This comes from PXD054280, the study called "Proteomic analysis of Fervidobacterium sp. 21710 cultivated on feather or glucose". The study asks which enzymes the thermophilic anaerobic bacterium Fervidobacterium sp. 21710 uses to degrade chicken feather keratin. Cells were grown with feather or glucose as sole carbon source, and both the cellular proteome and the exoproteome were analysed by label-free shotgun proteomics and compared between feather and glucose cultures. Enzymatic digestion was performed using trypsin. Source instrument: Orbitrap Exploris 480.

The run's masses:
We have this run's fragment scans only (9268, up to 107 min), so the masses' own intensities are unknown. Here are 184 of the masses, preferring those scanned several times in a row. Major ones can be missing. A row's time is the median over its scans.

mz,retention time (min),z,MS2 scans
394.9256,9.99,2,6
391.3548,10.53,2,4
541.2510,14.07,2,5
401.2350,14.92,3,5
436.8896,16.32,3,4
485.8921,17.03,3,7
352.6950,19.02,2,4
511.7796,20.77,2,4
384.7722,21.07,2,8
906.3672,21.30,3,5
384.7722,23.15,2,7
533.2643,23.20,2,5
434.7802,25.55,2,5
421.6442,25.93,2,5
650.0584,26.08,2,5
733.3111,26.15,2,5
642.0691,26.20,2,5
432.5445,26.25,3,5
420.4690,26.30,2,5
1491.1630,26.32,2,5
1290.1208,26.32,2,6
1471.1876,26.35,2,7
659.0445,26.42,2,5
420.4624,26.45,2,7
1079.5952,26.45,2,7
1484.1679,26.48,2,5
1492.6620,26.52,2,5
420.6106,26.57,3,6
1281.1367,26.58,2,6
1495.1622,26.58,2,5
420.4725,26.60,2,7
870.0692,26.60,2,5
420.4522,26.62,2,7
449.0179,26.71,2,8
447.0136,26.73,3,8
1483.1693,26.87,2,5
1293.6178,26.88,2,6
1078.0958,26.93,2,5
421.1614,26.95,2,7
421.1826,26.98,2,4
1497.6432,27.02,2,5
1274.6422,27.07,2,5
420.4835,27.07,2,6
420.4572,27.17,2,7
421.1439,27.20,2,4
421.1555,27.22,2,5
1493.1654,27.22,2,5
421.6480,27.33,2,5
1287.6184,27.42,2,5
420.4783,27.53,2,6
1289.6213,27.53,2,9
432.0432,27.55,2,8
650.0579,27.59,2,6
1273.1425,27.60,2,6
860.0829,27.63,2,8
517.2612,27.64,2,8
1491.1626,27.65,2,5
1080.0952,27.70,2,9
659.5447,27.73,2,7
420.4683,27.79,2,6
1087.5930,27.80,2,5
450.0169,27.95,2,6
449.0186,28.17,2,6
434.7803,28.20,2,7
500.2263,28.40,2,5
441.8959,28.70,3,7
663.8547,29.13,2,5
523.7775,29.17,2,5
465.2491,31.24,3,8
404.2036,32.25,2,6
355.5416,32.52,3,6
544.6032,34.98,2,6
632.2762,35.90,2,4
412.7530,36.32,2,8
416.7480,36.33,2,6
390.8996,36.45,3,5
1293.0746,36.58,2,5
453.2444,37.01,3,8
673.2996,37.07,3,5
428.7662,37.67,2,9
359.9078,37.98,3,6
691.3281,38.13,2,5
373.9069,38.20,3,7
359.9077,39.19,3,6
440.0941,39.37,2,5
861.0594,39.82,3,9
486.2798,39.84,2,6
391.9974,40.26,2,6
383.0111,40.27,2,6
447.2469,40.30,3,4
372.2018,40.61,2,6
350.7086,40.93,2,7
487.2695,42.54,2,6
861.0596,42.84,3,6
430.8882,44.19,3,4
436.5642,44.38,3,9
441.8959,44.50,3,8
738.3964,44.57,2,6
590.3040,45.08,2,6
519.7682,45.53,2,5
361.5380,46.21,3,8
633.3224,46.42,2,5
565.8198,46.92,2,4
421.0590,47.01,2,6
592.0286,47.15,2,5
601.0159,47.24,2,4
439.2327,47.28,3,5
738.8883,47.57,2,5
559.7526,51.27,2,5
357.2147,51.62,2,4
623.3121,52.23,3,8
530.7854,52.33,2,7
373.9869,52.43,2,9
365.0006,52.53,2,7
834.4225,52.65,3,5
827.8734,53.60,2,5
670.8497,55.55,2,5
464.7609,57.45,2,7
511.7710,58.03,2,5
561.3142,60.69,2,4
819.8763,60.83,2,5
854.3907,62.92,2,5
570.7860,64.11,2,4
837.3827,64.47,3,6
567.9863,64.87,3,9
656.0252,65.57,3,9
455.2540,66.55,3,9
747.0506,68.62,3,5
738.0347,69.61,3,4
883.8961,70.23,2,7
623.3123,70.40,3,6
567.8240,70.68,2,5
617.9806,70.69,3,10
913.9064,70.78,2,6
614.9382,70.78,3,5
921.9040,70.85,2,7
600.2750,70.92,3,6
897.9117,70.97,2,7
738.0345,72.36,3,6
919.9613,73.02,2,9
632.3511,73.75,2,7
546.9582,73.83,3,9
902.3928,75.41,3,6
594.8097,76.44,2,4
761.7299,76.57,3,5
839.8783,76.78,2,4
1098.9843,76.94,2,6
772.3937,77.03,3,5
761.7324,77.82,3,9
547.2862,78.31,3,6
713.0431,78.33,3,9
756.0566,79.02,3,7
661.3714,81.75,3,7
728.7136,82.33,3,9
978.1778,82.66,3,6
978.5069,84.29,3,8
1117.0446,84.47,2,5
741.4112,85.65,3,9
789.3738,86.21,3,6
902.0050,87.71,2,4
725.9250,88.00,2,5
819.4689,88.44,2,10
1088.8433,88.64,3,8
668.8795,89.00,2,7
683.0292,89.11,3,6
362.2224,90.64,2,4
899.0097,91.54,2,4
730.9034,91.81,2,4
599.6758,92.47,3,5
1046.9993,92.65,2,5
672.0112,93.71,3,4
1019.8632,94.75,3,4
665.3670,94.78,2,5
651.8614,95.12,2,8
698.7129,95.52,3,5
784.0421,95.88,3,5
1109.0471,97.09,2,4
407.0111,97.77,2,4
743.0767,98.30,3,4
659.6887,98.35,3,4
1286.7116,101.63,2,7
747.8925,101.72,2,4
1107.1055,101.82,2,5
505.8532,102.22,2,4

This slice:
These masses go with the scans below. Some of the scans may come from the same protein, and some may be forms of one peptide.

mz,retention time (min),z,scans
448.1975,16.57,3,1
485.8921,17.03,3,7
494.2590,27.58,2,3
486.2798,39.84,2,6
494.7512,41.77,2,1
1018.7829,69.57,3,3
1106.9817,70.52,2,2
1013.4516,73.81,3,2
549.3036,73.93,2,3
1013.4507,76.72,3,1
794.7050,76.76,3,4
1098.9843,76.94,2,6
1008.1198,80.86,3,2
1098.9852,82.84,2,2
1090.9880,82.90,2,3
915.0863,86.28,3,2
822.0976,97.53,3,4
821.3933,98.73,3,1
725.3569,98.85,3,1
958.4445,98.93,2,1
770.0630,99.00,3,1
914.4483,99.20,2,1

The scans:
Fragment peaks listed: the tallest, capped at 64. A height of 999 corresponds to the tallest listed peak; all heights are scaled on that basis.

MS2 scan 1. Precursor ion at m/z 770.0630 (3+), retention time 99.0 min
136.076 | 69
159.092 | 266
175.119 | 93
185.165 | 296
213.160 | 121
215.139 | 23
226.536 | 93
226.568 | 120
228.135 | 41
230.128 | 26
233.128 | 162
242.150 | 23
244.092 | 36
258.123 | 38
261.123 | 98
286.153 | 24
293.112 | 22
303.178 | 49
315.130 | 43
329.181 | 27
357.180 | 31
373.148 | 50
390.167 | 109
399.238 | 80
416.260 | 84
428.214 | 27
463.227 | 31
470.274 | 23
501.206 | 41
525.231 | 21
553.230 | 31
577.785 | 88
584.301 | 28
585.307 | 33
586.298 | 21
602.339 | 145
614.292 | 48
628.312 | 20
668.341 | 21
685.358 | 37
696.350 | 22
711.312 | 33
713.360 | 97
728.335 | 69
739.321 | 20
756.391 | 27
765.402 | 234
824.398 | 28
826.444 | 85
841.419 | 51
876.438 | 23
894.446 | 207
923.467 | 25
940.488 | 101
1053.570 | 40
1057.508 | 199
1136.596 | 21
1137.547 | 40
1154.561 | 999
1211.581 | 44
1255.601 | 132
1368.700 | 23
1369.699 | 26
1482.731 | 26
Possible identities:
1) LVWADQLNITPYEYWLQR 0.99
Protein: EF-hand domain-containing protein (ENT78_06540, A0A7V4NFN0, Fervidobacterium pennivorans)
Fragment ions: 175.119 is y1, 303.178 is y2, 416.260 is y3, 602.339 is y4, 765.402 is y5, 894.446 is y6, 1057.508 is y7, 1154.561 is y8, 577.785 is y8^2, 1255.601 is y9, 628.312 is y9^2, 1368.700 is y10, 1482.731 is y11, 213.160 is b2, 399.238 is b3, 470.274 is b4, 585.307 is b5, 713.360 is b6, 826.444 is b7, 940.488 is b8, 1053.570 is b9, 286.153 is y2-NH3, 876.438 is y6-H2O, 923.467 is b8-NH3, 185.165 is a2, 215.139 is internal-IT, 228.135 is internal-LN, 230.128 is internal-WA-CO, 233.128 is internal-PY-CO, 242.150 is internal-QL, 244.092 is internal-DQ, 258.123 is internal-WA, 261.123 is internal-PY, 293.112 is internal-YE, 315.130 is internal-ADQ, 329.181 is internal-NIT, 373.148 is internal-WAD, 390.167 is internal-PYE, 428.214 is internal-ADQL, 501.206 is internal-WADQ, 553.230 is internal-PYEY, 136.076 is imm(Y), 159.092 is imm(W), 1369.699 is y10 iso1

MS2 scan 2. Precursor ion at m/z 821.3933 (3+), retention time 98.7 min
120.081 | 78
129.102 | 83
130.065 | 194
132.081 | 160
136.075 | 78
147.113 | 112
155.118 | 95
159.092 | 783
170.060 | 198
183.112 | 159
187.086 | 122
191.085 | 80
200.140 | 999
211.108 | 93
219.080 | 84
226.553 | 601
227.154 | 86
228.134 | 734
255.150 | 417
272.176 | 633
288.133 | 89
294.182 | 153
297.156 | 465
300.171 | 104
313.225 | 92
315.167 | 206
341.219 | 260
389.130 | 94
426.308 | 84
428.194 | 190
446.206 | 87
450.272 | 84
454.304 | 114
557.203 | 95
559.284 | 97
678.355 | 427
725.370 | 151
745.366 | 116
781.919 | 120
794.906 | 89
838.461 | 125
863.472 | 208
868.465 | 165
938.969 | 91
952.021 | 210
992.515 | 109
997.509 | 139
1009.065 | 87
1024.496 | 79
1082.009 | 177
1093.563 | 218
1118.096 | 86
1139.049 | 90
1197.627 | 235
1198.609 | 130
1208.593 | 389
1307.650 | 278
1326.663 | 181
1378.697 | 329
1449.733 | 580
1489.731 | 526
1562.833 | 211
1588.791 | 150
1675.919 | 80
Possible identities:
1) WLDGDTWVYESLEFRDGVFK 0.99
Protein: EF-hand domain-containing protein (ENT78_06540, A0A7V4NFN0, Fervidobacterium pennivorans)
Fragment ions: 147.113 is y1, 294.182 is y2, 450.272 is y4, 868.465 is y7, 997.509 is y8, 1197.627 is y10, 1326.663 is y11, 1489.731 is y12, 745.366 is y12^2, 1588.791 is y13, 794.906 is y13^2, 1024.496 is y17^2, 1082.009 is y18^2, 300.171 is b2, 129.102 is y1-H2O, 1093.563 is y9-NH3, 272.176 is a2, 389.130 is internal-DGDT, 120.081 is imm(F), 136.075 is imm(Y), 159.092 is imm(W)

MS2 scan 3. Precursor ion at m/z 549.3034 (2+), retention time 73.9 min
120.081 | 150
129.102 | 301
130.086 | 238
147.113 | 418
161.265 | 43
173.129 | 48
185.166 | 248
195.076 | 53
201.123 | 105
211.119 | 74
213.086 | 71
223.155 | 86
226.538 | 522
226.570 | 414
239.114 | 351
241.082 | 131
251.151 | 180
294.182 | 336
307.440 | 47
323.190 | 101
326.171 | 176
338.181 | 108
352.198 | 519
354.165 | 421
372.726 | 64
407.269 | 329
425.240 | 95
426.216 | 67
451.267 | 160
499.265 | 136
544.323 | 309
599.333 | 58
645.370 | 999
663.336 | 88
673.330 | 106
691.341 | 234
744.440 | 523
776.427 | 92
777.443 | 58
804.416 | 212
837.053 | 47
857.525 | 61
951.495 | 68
Possible identities:
1) [Gln->pyro-Glu]-QELVTHLFK 0.99
Protein: EF-hand domain-containing protein (ENT78_06540, A0A7V4NFN0, Fervidobacterium pennivorans)
Fragment ions: 147.113 is y1, 294.182 is y2, 407.269 is y3, 544.323 is y4, 645.370 is y5, 323.190 is y5^2, 744.440 is y6, 372.726 is y6^2, 857.525 is y7, 241.082 is b2, 354.165 is b3, 691.341 is b6, 804.416 is b7, 951.495 is b8, 129.102 is y1-H2O, 130.086 is y1-NH3, 673.330 is b6-H2O, 213.086 is a2, 326.171 is a3, 776.427 is a7, 173.129 is internal-VT-CO, 201.123 is internal-VT, 211.119 is internal-TH-CO, 223.155 is internal-HL-CO, 239.114 is internal-TH, 251.151 is internal-HL, 338.181 is internal-VTH, 352.198 is internal-THL, 451.267 is internal-LVTH, 499.265 is internal-THLF, 120.081 is imm(F)

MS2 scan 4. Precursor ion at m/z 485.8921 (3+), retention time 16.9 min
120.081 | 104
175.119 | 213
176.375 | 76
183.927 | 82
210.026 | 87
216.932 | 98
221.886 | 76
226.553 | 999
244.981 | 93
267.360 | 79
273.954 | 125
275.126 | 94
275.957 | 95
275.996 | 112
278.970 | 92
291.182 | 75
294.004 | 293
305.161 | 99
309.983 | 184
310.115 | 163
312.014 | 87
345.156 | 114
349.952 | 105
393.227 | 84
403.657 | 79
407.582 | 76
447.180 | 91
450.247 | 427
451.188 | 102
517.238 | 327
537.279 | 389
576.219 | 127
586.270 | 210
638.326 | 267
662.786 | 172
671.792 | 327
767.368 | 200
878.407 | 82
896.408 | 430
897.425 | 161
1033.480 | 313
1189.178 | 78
Possible identities:
1) LGDHHEETSGAFR 0.99
Protein: EF-hand domain-containing protein (ENT78_06540, A0A7V4NFN0, Fervidobacterium pennivorans)
Fragment ions: 175.119 is y1, 393.227 is y3, 450.247 is y4, 537.279 is y5, 638.326 is y6, 767.368 is y7, 896.408 is y8, 1033.480 is y9, 517.238 is y9^2, 671.792 is y12^2, 345.156 is b6^2, 305.161 is y2-NH3, 878.407 is y8-H2O, 662.786 is y12-H2O^2, 275.126 is internal-HH, 310.115 is internal-GDH, 120.081 is imm(F)

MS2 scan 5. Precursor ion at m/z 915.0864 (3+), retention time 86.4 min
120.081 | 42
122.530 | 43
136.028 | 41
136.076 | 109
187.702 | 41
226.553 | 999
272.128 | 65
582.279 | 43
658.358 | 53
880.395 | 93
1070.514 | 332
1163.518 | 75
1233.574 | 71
Possible identities:
1) DGVFKWM[Oxidation]PGEFEAYPSTTGVYSMK 0.60
Protein: EF-hand domain-containing protein (ENT78_06540, A0A7V4NFN0, Fervidobacterium pennivorans), if the peptide is right
Fragment ions: 1070.514 is y10, 1233.574 is y11, 272.128 is b3, 880.395 is b7, 1163.518 is b10, 120.081 is imm(F), 136.076 is imm(Y)

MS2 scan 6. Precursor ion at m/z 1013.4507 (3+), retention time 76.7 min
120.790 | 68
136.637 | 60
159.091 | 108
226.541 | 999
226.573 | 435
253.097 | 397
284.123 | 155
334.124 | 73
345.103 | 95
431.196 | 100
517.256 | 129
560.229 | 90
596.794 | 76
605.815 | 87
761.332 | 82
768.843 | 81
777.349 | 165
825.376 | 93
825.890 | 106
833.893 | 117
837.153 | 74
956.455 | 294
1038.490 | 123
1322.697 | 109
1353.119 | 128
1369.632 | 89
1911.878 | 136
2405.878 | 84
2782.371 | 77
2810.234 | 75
Possible identities:
1) WM[Oxidation]PGEFEAYPSTTGVYSMKVEDMPNR 0.60
Protein: EF-hand domain-containing protein (ENT78_06540, A0A7V4NFN0, Fervidobacterium pennivorans), if the peptide is right
Fragment ions: 517.256 is y4, 761.332 is y6, 1369.632 is y11, 956.455 is y17^2, 1353.119 is y24^2, 334.124 is b2, 284.123 is internal-PGE, 431.196 is internal-PGEF, 159.091 is imm(W)

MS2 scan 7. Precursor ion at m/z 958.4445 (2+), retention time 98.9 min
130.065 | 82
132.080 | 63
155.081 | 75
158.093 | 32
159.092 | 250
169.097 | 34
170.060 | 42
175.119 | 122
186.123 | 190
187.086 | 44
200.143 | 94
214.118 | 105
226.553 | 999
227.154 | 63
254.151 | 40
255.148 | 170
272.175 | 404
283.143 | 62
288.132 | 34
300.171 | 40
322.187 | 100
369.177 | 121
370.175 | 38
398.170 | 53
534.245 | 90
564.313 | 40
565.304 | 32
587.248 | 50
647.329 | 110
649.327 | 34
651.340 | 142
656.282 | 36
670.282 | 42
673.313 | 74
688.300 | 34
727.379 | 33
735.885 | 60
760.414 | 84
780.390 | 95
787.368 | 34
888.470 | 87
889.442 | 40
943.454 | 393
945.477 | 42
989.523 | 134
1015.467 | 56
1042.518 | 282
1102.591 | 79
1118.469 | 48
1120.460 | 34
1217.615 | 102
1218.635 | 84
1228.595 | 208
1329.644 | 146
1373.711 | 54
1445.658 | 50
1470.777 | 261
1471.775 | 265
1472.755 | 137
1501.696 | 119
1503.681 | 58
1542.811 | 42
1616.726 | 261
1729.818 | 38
Compared with scan 2, the neutral mass is about 546.28 Da lighter. Shared peaks include that scan's b2. Shifted by that mass: scan 2's y7 to 322.187 (y2 here), y10 to 651.340 (y5 here), y11 to 780.390 (y6 here), y12 to 943.454 (y7 here), y13 to 1042.518 (y8 here).
Possible identities:
1) WLDGDTWVYESLEFR 0.99
Protein: EF-hand domain-containing protein (ENT78_06540, A0A7V4NFN0, Fervidobacterium pennivorans)
Fragment ions: 175.119 is y1, 322.187 is y2, 564.313 is y4, 651.340 is y5, 780.390 is y6, 943.454 is y7, 1042.518 is y8, 1228.595 is y9, 1329.644 is y10, 1501.696 is y12, 1616.726 is y13, 1729.818 is y14, 300.171 is b2, 587.248 is b5, 688.300 is b6, 158.093 is y1-NH3, 670.282 is b6-H2O, 272.175 is a2, 159.092 is imm(W)

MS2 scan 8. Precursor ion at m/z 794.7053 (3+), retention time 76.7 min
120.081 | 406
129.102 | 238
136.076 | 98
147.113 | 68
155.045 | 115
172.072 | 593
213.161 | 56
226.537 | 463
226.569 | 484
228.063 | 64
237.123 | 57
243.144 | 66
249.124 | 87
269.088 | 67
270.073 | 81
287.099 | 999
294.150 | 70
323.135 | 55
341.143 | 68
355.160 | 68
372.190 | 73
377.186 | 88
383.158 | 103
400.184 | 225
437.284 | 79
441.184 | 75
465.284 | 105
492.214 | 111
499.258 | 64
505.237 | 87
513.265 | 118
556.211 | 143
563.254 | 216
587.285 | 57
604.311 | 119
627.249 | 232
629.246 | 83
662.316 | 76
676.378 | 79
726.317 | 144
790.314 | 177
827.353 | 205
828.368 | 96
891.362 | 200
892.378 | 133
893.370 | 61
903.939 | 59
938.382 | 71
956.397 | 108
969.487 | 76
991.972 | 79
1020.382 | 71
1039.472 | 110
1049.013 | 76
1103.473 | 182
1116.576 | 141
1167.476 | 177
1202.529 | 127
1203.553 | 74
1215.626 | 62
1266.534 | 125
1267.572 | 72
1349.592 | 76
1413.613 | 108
Possible identities:
1) NGDILVDNKFVFENYADMM[Oxidation]K as its M+3 isotope 0.55
2) NGDILVDNKFVFEN[Deamidated]YADMM[Oxidation]K as its M+2 isotope 0.25
3) NGDILVDNKFVFENYADM[Oxidation]MK as its M+3 isotope 0.05
Protein: EF-hand domain-containing protein (ENT78_06540, A0A7V4NFN0, Fervidobacterium pennivorans)
Fragment ions (top candidate): 147.113 is y1, 294.150 is y2, 172.072 is b2, 287.099 is b3, 400.184 is b4, 513.265 is b5, 969.487 is b9, 1116.576 is b10, 1215.626 is b11, 129.102 is y1-H2O, 155.045 is b2-NH3, 269.088 is b3-H2O, 270.073 is b3-NH3, 383.158 is b4-NH3, 372.190 is a4, 120.081 is imm(F), 136.076 is imm(Y)

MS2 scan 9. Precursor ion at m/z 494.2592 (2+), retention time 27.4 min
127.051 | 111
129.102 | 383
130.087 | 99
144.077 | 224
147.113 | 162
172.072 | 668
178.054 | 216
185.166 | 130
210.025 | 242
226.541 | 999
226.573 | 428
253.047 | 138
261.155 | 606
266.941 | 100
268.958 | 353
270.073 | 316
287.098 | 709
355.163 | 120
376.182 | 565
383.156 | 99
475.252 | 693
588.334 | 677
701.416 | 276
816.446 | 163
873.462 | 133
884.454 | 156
Possible identities:
1) NGDILVDNK 0.99
Protein: EF-hand domain-containing protein (ENT78_06540, A0A7V4NFN0, Fervidobacterium pennivorans)
Fragment ions: 147.113 is y1, 261.155 is y2, 376.182 is y3, 475.252 is y4, 588.334 is y5, 701.416 is y6, 816.446 is y7, 873.462 is y8, 172.072 is b2, 287.098 is b3, 129.102 is y1-H2O, 130.087 is y1-NH3, 270.073 is b3-NH3, 383.156 is b4-NH3, 144.077 is a2

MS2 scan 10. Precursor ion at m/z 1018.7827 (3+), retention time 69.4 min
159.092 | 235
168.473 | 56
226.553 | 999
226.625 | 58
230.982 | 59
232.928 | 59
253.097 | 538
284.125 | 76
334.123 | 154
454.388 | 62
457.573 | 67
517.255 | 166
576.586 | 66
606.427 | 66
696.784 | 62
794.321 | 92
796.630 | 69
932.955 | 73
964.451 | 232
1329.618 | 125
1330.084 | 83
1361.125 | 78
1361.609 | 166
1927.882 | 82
Possible identities:
1) WM[Oxidation]PGEFEAYPSTTGVYSM[Oxidation]KVEDMPNR 0.55
Protein: EF-hand domain-containing protein (ENT78_06540, A0A7V4NFN0, Fervidobacterium pennivorans), if the peptide is right
Fragment ions: 517.255 is y4, 1927.882 is y17, 964.451 is y17^2, 1361.125 is y24^2, 334.123 is b2, 284.125 is internal-PGE, 159.092 is imm(W)

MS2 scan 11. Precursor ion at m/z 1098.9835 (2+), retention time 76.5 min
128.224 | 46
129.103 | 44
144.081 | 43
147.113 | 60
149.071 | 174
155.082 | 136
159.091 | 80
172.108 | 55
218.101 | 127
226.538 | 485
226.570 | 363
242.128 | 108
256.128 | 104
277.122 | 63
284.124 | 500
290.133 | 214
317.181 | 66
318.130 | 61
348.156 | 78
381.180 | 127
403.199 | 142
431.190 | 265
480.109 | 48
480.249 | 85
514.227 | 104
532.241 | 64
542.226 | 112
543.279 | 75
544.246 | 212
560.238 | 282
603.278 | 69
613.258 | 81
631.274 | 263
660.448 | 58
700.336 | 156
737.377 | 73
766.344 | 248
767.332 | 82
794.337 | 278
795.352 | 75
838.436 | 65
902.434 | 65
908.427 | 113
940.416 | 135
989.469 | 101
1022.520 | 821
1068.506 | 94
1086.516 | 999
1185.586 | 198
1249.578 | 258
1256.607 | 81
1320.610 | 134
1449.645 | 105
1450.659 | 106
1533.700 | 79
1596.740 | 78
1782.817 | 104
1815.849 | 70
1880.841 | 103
Possible identities:
1) WMPGEFEAYPSTTGVYSM[Oxidation]K 0.99
Protein: EF-hand domain-containing protein (ENT78_06540, A0A7V4NFN0, Fervidobacterium pennivorans)
Fragment ions: 147.113 is y1, 381.180 is y3, 544.246 is y4, 700.336 is y6, 902.434 is y8, 989.469 is y9, 1086.516 is y10, 1249.578 is y11, 1320.610 is y12, 1449.645 is y13, 1596.740 is y14, 1782.817 is y16, 940.416 is y17^2, 318.130 is b2, 129.103 is y1-H2O, 277.122 is y2-NH3, 317.181 is y3-CH4SO, 480.249 is y4-CH4SO, 838.436 is y8-CH4SO, 1022.520 is y10-CH4SO, 1068.506 is y10-H2O, 1185.586 is y11-CH4SO, 1815.849 is y17-CH4SO, 908.427 is y17-CH4SO^2, 290.133 is a2, 284.124 is internal-PGE, 348.156 is internal-FEA, 543.279 is internal-PSTTGV, 560.238 is internal-PGEFE, 631.274 is internal-PGEFEA, 159.091 is imm(W), 1450.659 is y13 iso1

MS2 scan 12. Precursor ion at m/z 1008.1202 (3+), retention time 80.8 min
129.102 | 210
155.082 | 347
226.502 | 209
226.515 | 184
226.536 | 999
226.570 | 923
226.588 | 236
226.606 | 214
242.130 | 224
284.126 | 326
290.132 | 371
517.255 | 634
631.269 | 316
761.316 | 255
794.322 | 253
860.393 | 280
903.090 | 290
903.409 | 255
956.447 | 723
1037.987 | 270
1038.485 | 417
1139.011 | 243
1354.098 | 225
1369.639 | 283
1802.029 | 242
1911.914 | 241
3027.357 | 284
Possible identities:
1) WMPGEFEAYPSTTGVYSMKVEDMPNR 0.60
Protein: EF-hand domain-containing protein (ENT78_06540, A0A7V4NFN0, Fervidobacterium pennivorans), if the peptide is right
Fragment ions: 517.255 is y4, 761.316 is y6, 860.393 is y7, 1369.639 is y11, 1911.914 is y17, 956.447 is y17^2, 1037.987 is y18^2, 290.132 is a2, 284.126 is internal-PGE, 631.269 is internal-PGEFEA, 1038.485 is y18^2 iso1

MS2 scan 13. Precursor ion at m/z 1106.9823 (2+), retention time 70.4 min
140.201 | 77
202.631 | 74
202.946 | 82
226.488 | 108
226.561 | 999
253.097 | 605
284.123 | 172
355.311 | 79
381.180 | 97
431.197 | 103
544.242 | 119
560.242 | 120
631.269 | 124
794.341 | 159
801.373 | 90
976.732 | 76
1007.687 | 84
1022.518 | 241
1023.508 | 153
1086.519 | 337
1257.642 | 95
Relative to scan 11, this peptide measures about 16.00 Da heavier. Shared peaks include scan 11's y3, y4 and y10.
Possible identities:
1) WM[Oxidation]PGEFEAYPSTTGVYSM[Oxidation]K 0.55
Protein: EF-hand domain-containing protein (ENT78_06540, A0A7V4NFN0, Fervidobacterium pennivorans), if the peptide is right
Fragment ions: 381.180 is y3, 544.242 is y4, 801.373 is y7, 1086.519 is y10, 1022.518 is y10-CH4SO

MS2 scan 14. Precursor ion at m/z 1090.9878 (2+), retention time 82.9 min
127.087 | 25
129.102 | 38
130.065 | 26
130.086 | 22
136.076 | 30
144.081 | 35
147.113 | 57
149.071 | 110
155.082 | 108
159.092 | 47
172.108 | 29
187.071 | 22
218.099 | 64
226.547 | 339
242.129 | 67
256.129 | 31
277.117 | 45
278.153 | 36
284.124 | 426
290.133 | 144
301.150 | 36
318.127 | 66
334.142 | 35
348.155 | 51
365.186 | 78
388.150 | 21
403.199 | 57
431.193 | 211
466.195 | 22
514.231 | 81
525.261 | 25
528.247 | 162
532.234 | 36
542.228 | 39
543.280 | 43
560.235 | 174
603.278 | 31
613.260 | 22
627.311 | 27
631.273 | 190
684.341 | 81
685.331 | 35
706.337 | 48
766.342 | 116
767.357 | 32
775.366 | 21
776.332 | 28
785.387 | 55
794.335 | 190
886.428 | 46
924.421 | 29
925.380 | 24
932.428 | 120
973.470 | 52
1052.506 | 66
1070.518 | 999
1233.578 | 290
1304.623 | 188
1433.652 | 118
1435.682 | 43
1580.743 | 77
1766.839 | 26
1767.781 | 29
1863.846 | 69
Against scan 11, this peptide measures about 15.99 Da lighter. Shared peaks include that scan's b2 and y1. Shifted by that mass: that scan's y3 to 365.186, y4 to 528.247, y6 to 684.341, y8 to 886.428, y9 to 973.470.
Possible identities:
1) WMPGEFEAYPSTTGVYSMK 0.99
Protein: EF-hand domain-containing protein (ENT78_06540, A0A7V4NFN0, Fervidobacterium pennivorans)
Fragment ions: 147.113 is y1, 278.153 is y2, 365.186 is y3, 528.247 is y4, 627.311 is y5, 684.341 is y6, 785.387 is y7, 886.428 is y8, 973.470 is y9, 1070.518 is y10, 1233.578 is y11, 1304.623 is y12, 1433.652 is y13, 1580.743 is y14, 1863.846 is y17, 932.428 is y17^2, 318.127 is b2, 129.102 is y1-H2O, 130.086 is y1-NH3, 348.155 is y3-NH3, 1052.506 is y10-H2O, 290.133 is a2, 127.087 is internal-PG-CO, 155.082 is internal-PG, 187.071 is internal-GE, 277.117 is internal-EF, 284.124 is internal-PGE, 334.142 is internal-GEF, 431.193 is internal-PGEF, 543.280 is internal-PSTTGV, 560.235 is internal-PGEFE, 631.273 is internal-PGEFEA, 136.076 is imm(Y), 159.092 is imm(W)

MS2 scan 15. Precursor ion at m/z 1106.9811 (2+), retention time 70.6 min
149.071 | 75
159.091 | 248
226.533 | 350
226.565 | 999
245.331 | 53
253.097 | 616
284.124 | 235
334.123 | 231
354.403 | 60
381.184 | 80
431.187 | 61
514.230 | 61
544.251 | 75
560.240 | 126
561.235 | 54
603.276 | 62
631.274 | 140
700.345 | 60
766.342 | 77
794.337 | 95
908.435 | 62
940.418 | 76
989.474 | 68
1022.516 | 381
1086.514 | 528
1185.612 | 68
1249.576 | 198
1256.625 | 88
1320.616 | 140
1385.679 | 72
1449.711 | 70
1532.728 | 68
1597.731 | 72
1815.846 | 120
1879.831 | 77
Relative to scan 11, the neutral mass is about 16.00 Da heavier. Recurring here: that scan's y3, y4, y6, y9, y10, y11, y12 and y17^2. Shifted by that mass: scan 11's b2 to 334.123.
Possible identities:
1) WM[Oxidation]PGEFEAYPSTTGVYSM[Oxidation]K 0.90
Protein: EF-hand domain-containing protein (ENT78_06540, A0A7V4NFN0, Fervidobacterium pennivorans)
Fragment ions: 381.184 is y3, 544.251 is y4, 700.345 is y6, 989.474 is y9, 1086.514 is y10, 1249.576 is y11, 1320.616 is y12, 1879.831 is y17, 940.418 is y17^2, 334.123 is b2, 1022.516 is y10-CH4SO, 1256.625 is y12-CH4SO, 1532.728 is y14-CH4SO, 1815.846 is y17-CH4SO, 284.124 is internal-PGE, 560.240 is internal-PGEFE, 631.274 is internal-PGEFEA, 159.091 is imm(W)

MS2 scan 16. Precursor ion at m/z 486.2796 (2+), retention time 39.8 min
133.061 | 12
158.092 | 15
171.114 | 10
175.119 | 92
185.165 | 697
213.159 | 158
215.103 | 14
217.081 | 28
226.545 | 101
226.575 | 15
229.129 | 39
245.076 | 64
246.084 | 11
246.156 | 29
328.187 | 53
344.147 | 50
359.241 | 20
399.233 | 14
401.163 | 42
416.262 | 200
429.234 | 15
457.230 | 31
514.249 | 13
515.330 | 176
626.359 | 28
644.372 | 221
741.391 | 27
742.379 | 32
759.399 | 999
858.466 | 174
Possible identities:
1) LVDEVGIAR 0.99
Protein: EF-hand domain-containing protein (ENT78_06540, A0A7V4NFN0, Fervidobacterium pennivorans)
Fragment ions: 175.119 is y1, 246.156 is y2, 359.241 is y3, 416.262 is y4, 515.330 is y5, 644.372 is y6, 759.399 is y7, 858.466 is y8, 213.159 is b2, 328.187 is b3, 457.230 is b4, 158.092 is y1-NH3, 229.129 is y2-NH3, 399.233 is y4-NH3, 626.359 is y6-H2O, 741.391 is y7-H2O, 742.379 is y7-NH3, 185.165 is a2, 429.234 is a4, 171.114 is internal-GI, 215.103 is internal-VD, 217.081 is internal-DE-CO, 245.076 is internal-DE, 344.147 is internal-VDE, 401.163 is internal-DEVG

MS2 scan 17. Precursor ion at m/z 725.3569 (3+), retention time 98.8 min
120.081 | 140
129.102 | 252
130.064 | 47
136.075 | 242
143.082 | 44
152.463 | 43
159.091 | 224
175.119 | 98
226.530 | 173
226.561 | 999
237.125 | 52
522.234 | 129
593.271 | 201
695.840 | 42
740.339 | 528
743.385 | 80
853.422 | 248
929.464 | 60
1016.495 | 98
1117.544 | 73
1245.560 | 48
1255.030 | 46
Possible identities:
1) SMKPLWWGATYIFASMER 0.99
Protein: EF-hand domain-containing protein (ENT78_06540, A0A7V4NFN0, Fervidobacterium pennivorans)
Fragment ions: 175.119 is y1, 522.234 is y4, 593.271 is y5, 740.339 is y6, 853.422 is y7, 1016.495 is y8, 1117.544 is y9, 743.385 is b6, 929.464 is b7, 120.081 is imm(F), 136.075 is imm(Y), 159.091 is imm(W)

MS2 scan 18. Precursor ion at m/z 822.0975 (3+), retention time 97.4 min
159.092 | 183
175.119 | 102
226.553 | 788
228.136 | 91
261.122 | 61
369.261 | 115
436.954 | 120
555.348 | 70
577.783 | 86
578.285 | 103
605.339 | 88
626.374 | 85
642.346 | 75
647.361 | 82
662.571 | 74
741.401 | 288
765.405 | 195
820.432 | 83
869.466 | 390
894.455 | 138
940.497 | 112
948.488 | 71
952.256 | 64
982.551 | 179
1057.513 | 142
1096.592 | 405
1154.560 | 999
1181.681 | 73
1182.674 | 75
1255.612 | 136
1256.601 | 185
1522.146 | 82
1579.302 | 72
Against scan 1, this peptide measures about 156.10 Da heavier. The peaks in common include that scan's y1, y5, y6, y7, y8, y8^2 and y9. Moved by the same mass: that scan's b2 to 369.261 (b3 here), b3 to 555.348 (b4 here), b4 to 626.374 (b5 here), b5 to 741.401 (b6 here), b6 to 869.466 (b7 here).
Possible identities:
1) RLVWADQLNITPYEYWLQR 0.99
Protein: EF-hand domain-containing protein (ENT78_06540, A0A7V4NFN0, Fervidobacterium pennivorans)
Fragment ions: 175.119 is y1, 765.405 is y5, 894.455 is y6, 1057.513 is y7, 1154.560 is y8, 577.783 is y8^2, 1255.612 is y9, 369.261 is b3, 555.348 is b4, 626.374 is b5, 741.401 is b6, 869.466 is b7, 982.551 is b8, 1096.592 is b9, 605.339 is b10^2, 647.361 is b11-NH3^2, 228.136 is internal-LN, 261.122 is internal-PY, 159.092 is imm(W), 578.285 is y8^2 iso1

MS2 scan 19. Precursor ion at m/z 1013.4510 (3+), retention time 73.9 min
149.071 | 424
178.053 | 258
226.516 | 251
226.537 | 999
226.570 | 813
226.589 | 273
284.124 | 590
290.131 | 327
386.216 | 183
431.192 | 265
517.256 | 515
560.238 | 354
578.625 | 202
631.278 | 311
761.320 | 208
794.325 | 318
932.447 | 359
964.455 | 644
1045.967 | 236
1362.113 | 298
Possible identities:
1) WMPGEFEAYPSTTGVYSM[Oxidation]KVEDMPNR 0.60
Protein: EF-hand domain-containing protein (ENT78_06540, A0A7V4NFN0, Fervidobacterium pennivorans), if the peptide is right
Fragment ions: 386.216 is y3, 517.256 is y4, 761.320 is y6, 964.455 is y17^2, 1045.967 is y18^2, 932.447 is y17-CH4SO^2, 290.131 is a2, 284.124 is internal-PGE, 431.192 is internal-PGEF, 560.238 is internal-PGEFE, 631.278 is internal-PGEFEA

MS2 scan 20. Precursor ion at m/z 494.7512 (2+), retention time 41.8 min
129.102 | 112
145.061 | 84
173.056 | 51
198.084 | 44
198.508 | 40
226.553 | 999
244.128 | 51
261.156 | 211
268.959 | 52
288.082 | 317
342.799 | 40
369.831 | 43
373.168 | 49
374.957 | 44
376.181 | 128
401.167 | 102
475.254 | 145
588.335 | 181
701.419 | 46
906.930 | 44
Relative to scan 9, the neutral mass is about 0.98 Da heavier. Shared peaks include that scan's y2, y3, y4, y5 and y6. Moved by the same mass: that scan's b2 to 173.056, b3 to 288.082.
Possible identities:
1) N[Deamidated]GDILVDNK 0.98
Protein: EF-hand domain-containing protein (ENT78_06540, A0A7V4NFN0, Fervidobacterium pennivorans)
Fragment ions: 261.156 is y2, 376.181 is y3, 475.254 is y4, 588.335 is y5, 701.419 is y6, 173.056 is b2, 288.082 is b3, 401.167 is b4, 129.102 is y1-H2O, 244.128 is y2-NH3, 145.061 is a2

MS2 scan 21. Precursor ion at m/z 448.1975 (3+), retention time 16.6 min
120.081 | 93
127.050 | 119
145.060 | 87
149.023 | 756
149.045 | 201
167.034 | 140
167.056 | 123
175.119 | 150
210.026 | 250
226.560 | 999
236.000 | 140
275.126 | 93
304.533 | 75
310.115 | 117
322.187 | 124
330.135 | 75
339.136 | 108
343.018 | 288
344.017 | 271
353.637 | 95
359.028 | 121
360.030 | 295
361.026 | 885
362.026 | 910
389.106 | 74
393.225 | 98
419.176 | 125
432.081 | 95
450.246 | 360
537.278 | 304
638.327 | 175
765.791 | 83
Against scan 4, this peptide measures about 113.08 Da lighter. Recurring here: scan 4's y1, y3, y4, y5 and y6.
Possible identities:
1) GDHHEETSGAFR 0.99
Protein: EF-hand domain-containing protein (ENT78_06540, A0A7V4NFN0, Fervidobacterium pennivorans)
Fragment ions: 175.119 is y1, 322.187 is y2, 393.225 is y3, 450.246 is y4, 537.278 is y5, 638.327 is y6, 310.115 is b3, 145.060 is a2, 120.081 is imm(F)

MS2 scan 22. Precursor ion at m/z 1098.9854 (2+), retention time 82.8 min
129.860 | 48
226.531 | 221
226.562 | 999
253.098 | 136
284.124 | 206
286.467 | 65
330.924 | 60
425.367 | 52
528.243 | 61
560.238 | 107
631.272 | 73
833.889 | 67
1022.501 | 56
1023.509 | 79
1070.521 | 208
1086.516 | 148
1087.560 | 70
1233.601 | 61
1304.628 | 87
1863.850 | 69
Compared with scan 15, this peptide measures about 15.99 Da lighter. Moved by the same mass: that scan's y10 to 1070.521, y11 to 1233.601, y12 to 1304.628, y17 to 1863.850.
Possible identities:
1) WM[Oxidation]PGEFEAYPSTTGVYSMK 0.90
Protein: EF-hand domain-containing protein (ENT78_06540, A0A7V4NFN0, Fervidobacterium pennivorans)
Fragment ions: 528.243 is y4, 1070.521 is y10, 1233.601 is y11, 1304.628 is y12, 1863.850 is y17

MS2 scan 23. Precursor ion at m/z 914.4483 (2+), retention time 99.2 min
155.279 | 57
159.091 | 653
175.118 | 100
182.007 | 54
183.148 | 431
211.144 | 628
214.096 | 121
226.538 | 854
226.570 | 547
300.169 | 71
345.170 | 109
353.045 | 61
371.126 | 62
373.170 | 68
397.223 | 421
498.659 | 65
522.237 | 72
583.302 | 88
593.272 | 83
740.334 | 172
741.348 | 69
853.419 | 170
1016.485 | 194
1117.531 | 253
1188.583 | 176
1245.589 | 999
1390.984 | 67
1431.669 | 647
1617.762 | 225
Compared with scan 17, this peptide measures about 346.17 Da lighter. The peaks in common include that scan's y1, y4, y5, y6, y7, y8 and y9. Shifted by that mass: that scan's b6 to 397.223 (b3 here), b7 to 583.302 (b4 here).
Possible identities:
1) PLWWGATYIFASMER 0.99
Protein: EF-hand domain-containing protein (ENT78_06540, A0A7V4NFN0, Fervidobacterium pennivorans)
Fragment ions: 175.118 is y1, 522.237 is y4, 593.272 is y5, 740.334 is y6, 853.419 is y7, 1016.485 is y8, 1117.531 is y9, 1188.583 is y10, 1245.589 is y11, 1431.669 is y12, 1617.762 is y13, 211.144 is b2, 397.223 is b3, 583.302 is b4, 183.148 is a2, 300.169 is internal-LW, 159.091 is imm(W)

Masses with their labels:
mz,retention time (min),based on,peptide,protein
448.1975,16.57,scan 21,GDHHEETSGAFR,EF-hand domain-containing protein (A0A7V4NFN0)
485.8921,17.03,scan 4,LGDHHEETSGAFR,EF-hand domain-containing protein (A0A7V4NFN0)
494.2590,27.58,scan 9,NGDILVDNK,EF-hand domain-containing protein (A0A7V4NFN0)
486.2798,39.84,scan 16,LVDEVGIAR,EF-hand domain-containing protein (A0A7V4NFN0)
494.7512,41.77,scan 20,N[Deamidated]GDILVDNK,EF-hand domain-containing protein (A0A7V4NFN0)
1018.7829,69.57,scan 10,WM[Oxidation]PGEFEAYPSTTGVYSM[Oxidation]KVEDMPNR (uncertain),"EF-hand domain-containing protein (A0A7V4NFN0), if the peptide is right"
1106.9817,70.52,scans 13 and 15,WM[Oxidation]PGEFEAYPSTTGVYSM[Oxidation]K,EF-hand domain-containing protein (A0A7V4NFN0)
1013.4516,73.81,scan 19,WMPGEFEAYPSTTGVYSM[Oxidation]KVEDMPNR (uncertain),"EF-hand domain-containing protein (A0A7V4NFN0), if the peptide is right"
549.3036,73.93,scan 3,[Gln->pyro-Glu]-QELVTHLFK,EF-hand domain-containing protein (A0A7V4NFN0)
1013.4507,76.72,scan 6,WM[Oxidation]PGEFEAYPSTTGVYSMKVEDMPNR (uncertain),"EF-hand domain-containing protein (A0A7V4NFN0), if the peptide is right"
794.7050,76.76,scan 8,NGDILVDNKFVFENYADMM[Oxidation]K as its M+3 isotope (modification uncertain),EF-hand domain-containing protein (A0A7V4NFN0)
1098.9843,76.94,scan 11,WMPGEFEAYPSTTGVYSM[Oxidation]K,EF-hand domain-containing protein (A0A7V4NFN0)
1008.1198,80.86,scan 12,WMPGEFEAYPSTTGVYSMKVEDMPNR (uncertain),"EF-hand domain-containing protein (A0A7V4NFN0), if the peptide is right"
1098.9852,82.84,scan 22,WM[Oxidation]PGEFEAYPSTTGVYSMK,EF-hand domain-containing protein (A0A7V4NFN0)
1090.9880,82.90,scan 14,WMPGEFEAYPSTTGVYSMK,EF-hand domain-containing protein (A0A7V4NFN0)
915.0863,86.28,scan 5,DGVFKWM[Oxidation]PGEFEAYPSTTGVYSMK (uncertain),"EF-hand domain-containing protein (A0A7V4NFN0), if the peptide is right"
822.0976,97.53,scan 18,RLVWADQLNITPYEYWLQR,EF-hand domain-containing protein (A0A7V4NFN0)
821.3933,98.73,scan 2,WLDGDTWVYESLEFRDGVFK,EF-hand domain-containing protein (A0A7V4NFN0)
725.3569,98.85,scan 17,SMKPLWWGATYIFASMER,EF-hand domain-containing protein (A0A7V4NFN0)
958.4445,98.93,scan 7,WLDGDTWVYESLEFR,EF-hand domain-containing protein (A0A7V4NFN0)
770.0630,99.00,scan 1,LVWADQLNITPYEYWLQR,EF-hand domain-containing protein (A0A7V4NFN0)
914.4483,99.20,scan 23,PLWWGATYIFASMER,EF-hand domain-containing protein (A0A7V4NFN0)

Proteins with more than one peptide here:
- Scans 1, 2, 3, 4, 7, 8, 9, 11, 14, 15, 16, 17, 18, 20, 21, 22 and 23: 13 peptides of EF-hand domain-containing protein (ENT78_06540, A0A7V4NFN0, Fervidobacterium pennivorans). These scans cover residues 150-158, 173-185, 215-243, 268-286, 305-322 and 352-390 of its 439 residues. Scans 5, 6, 10, 12, 13 and 19 may belong here too.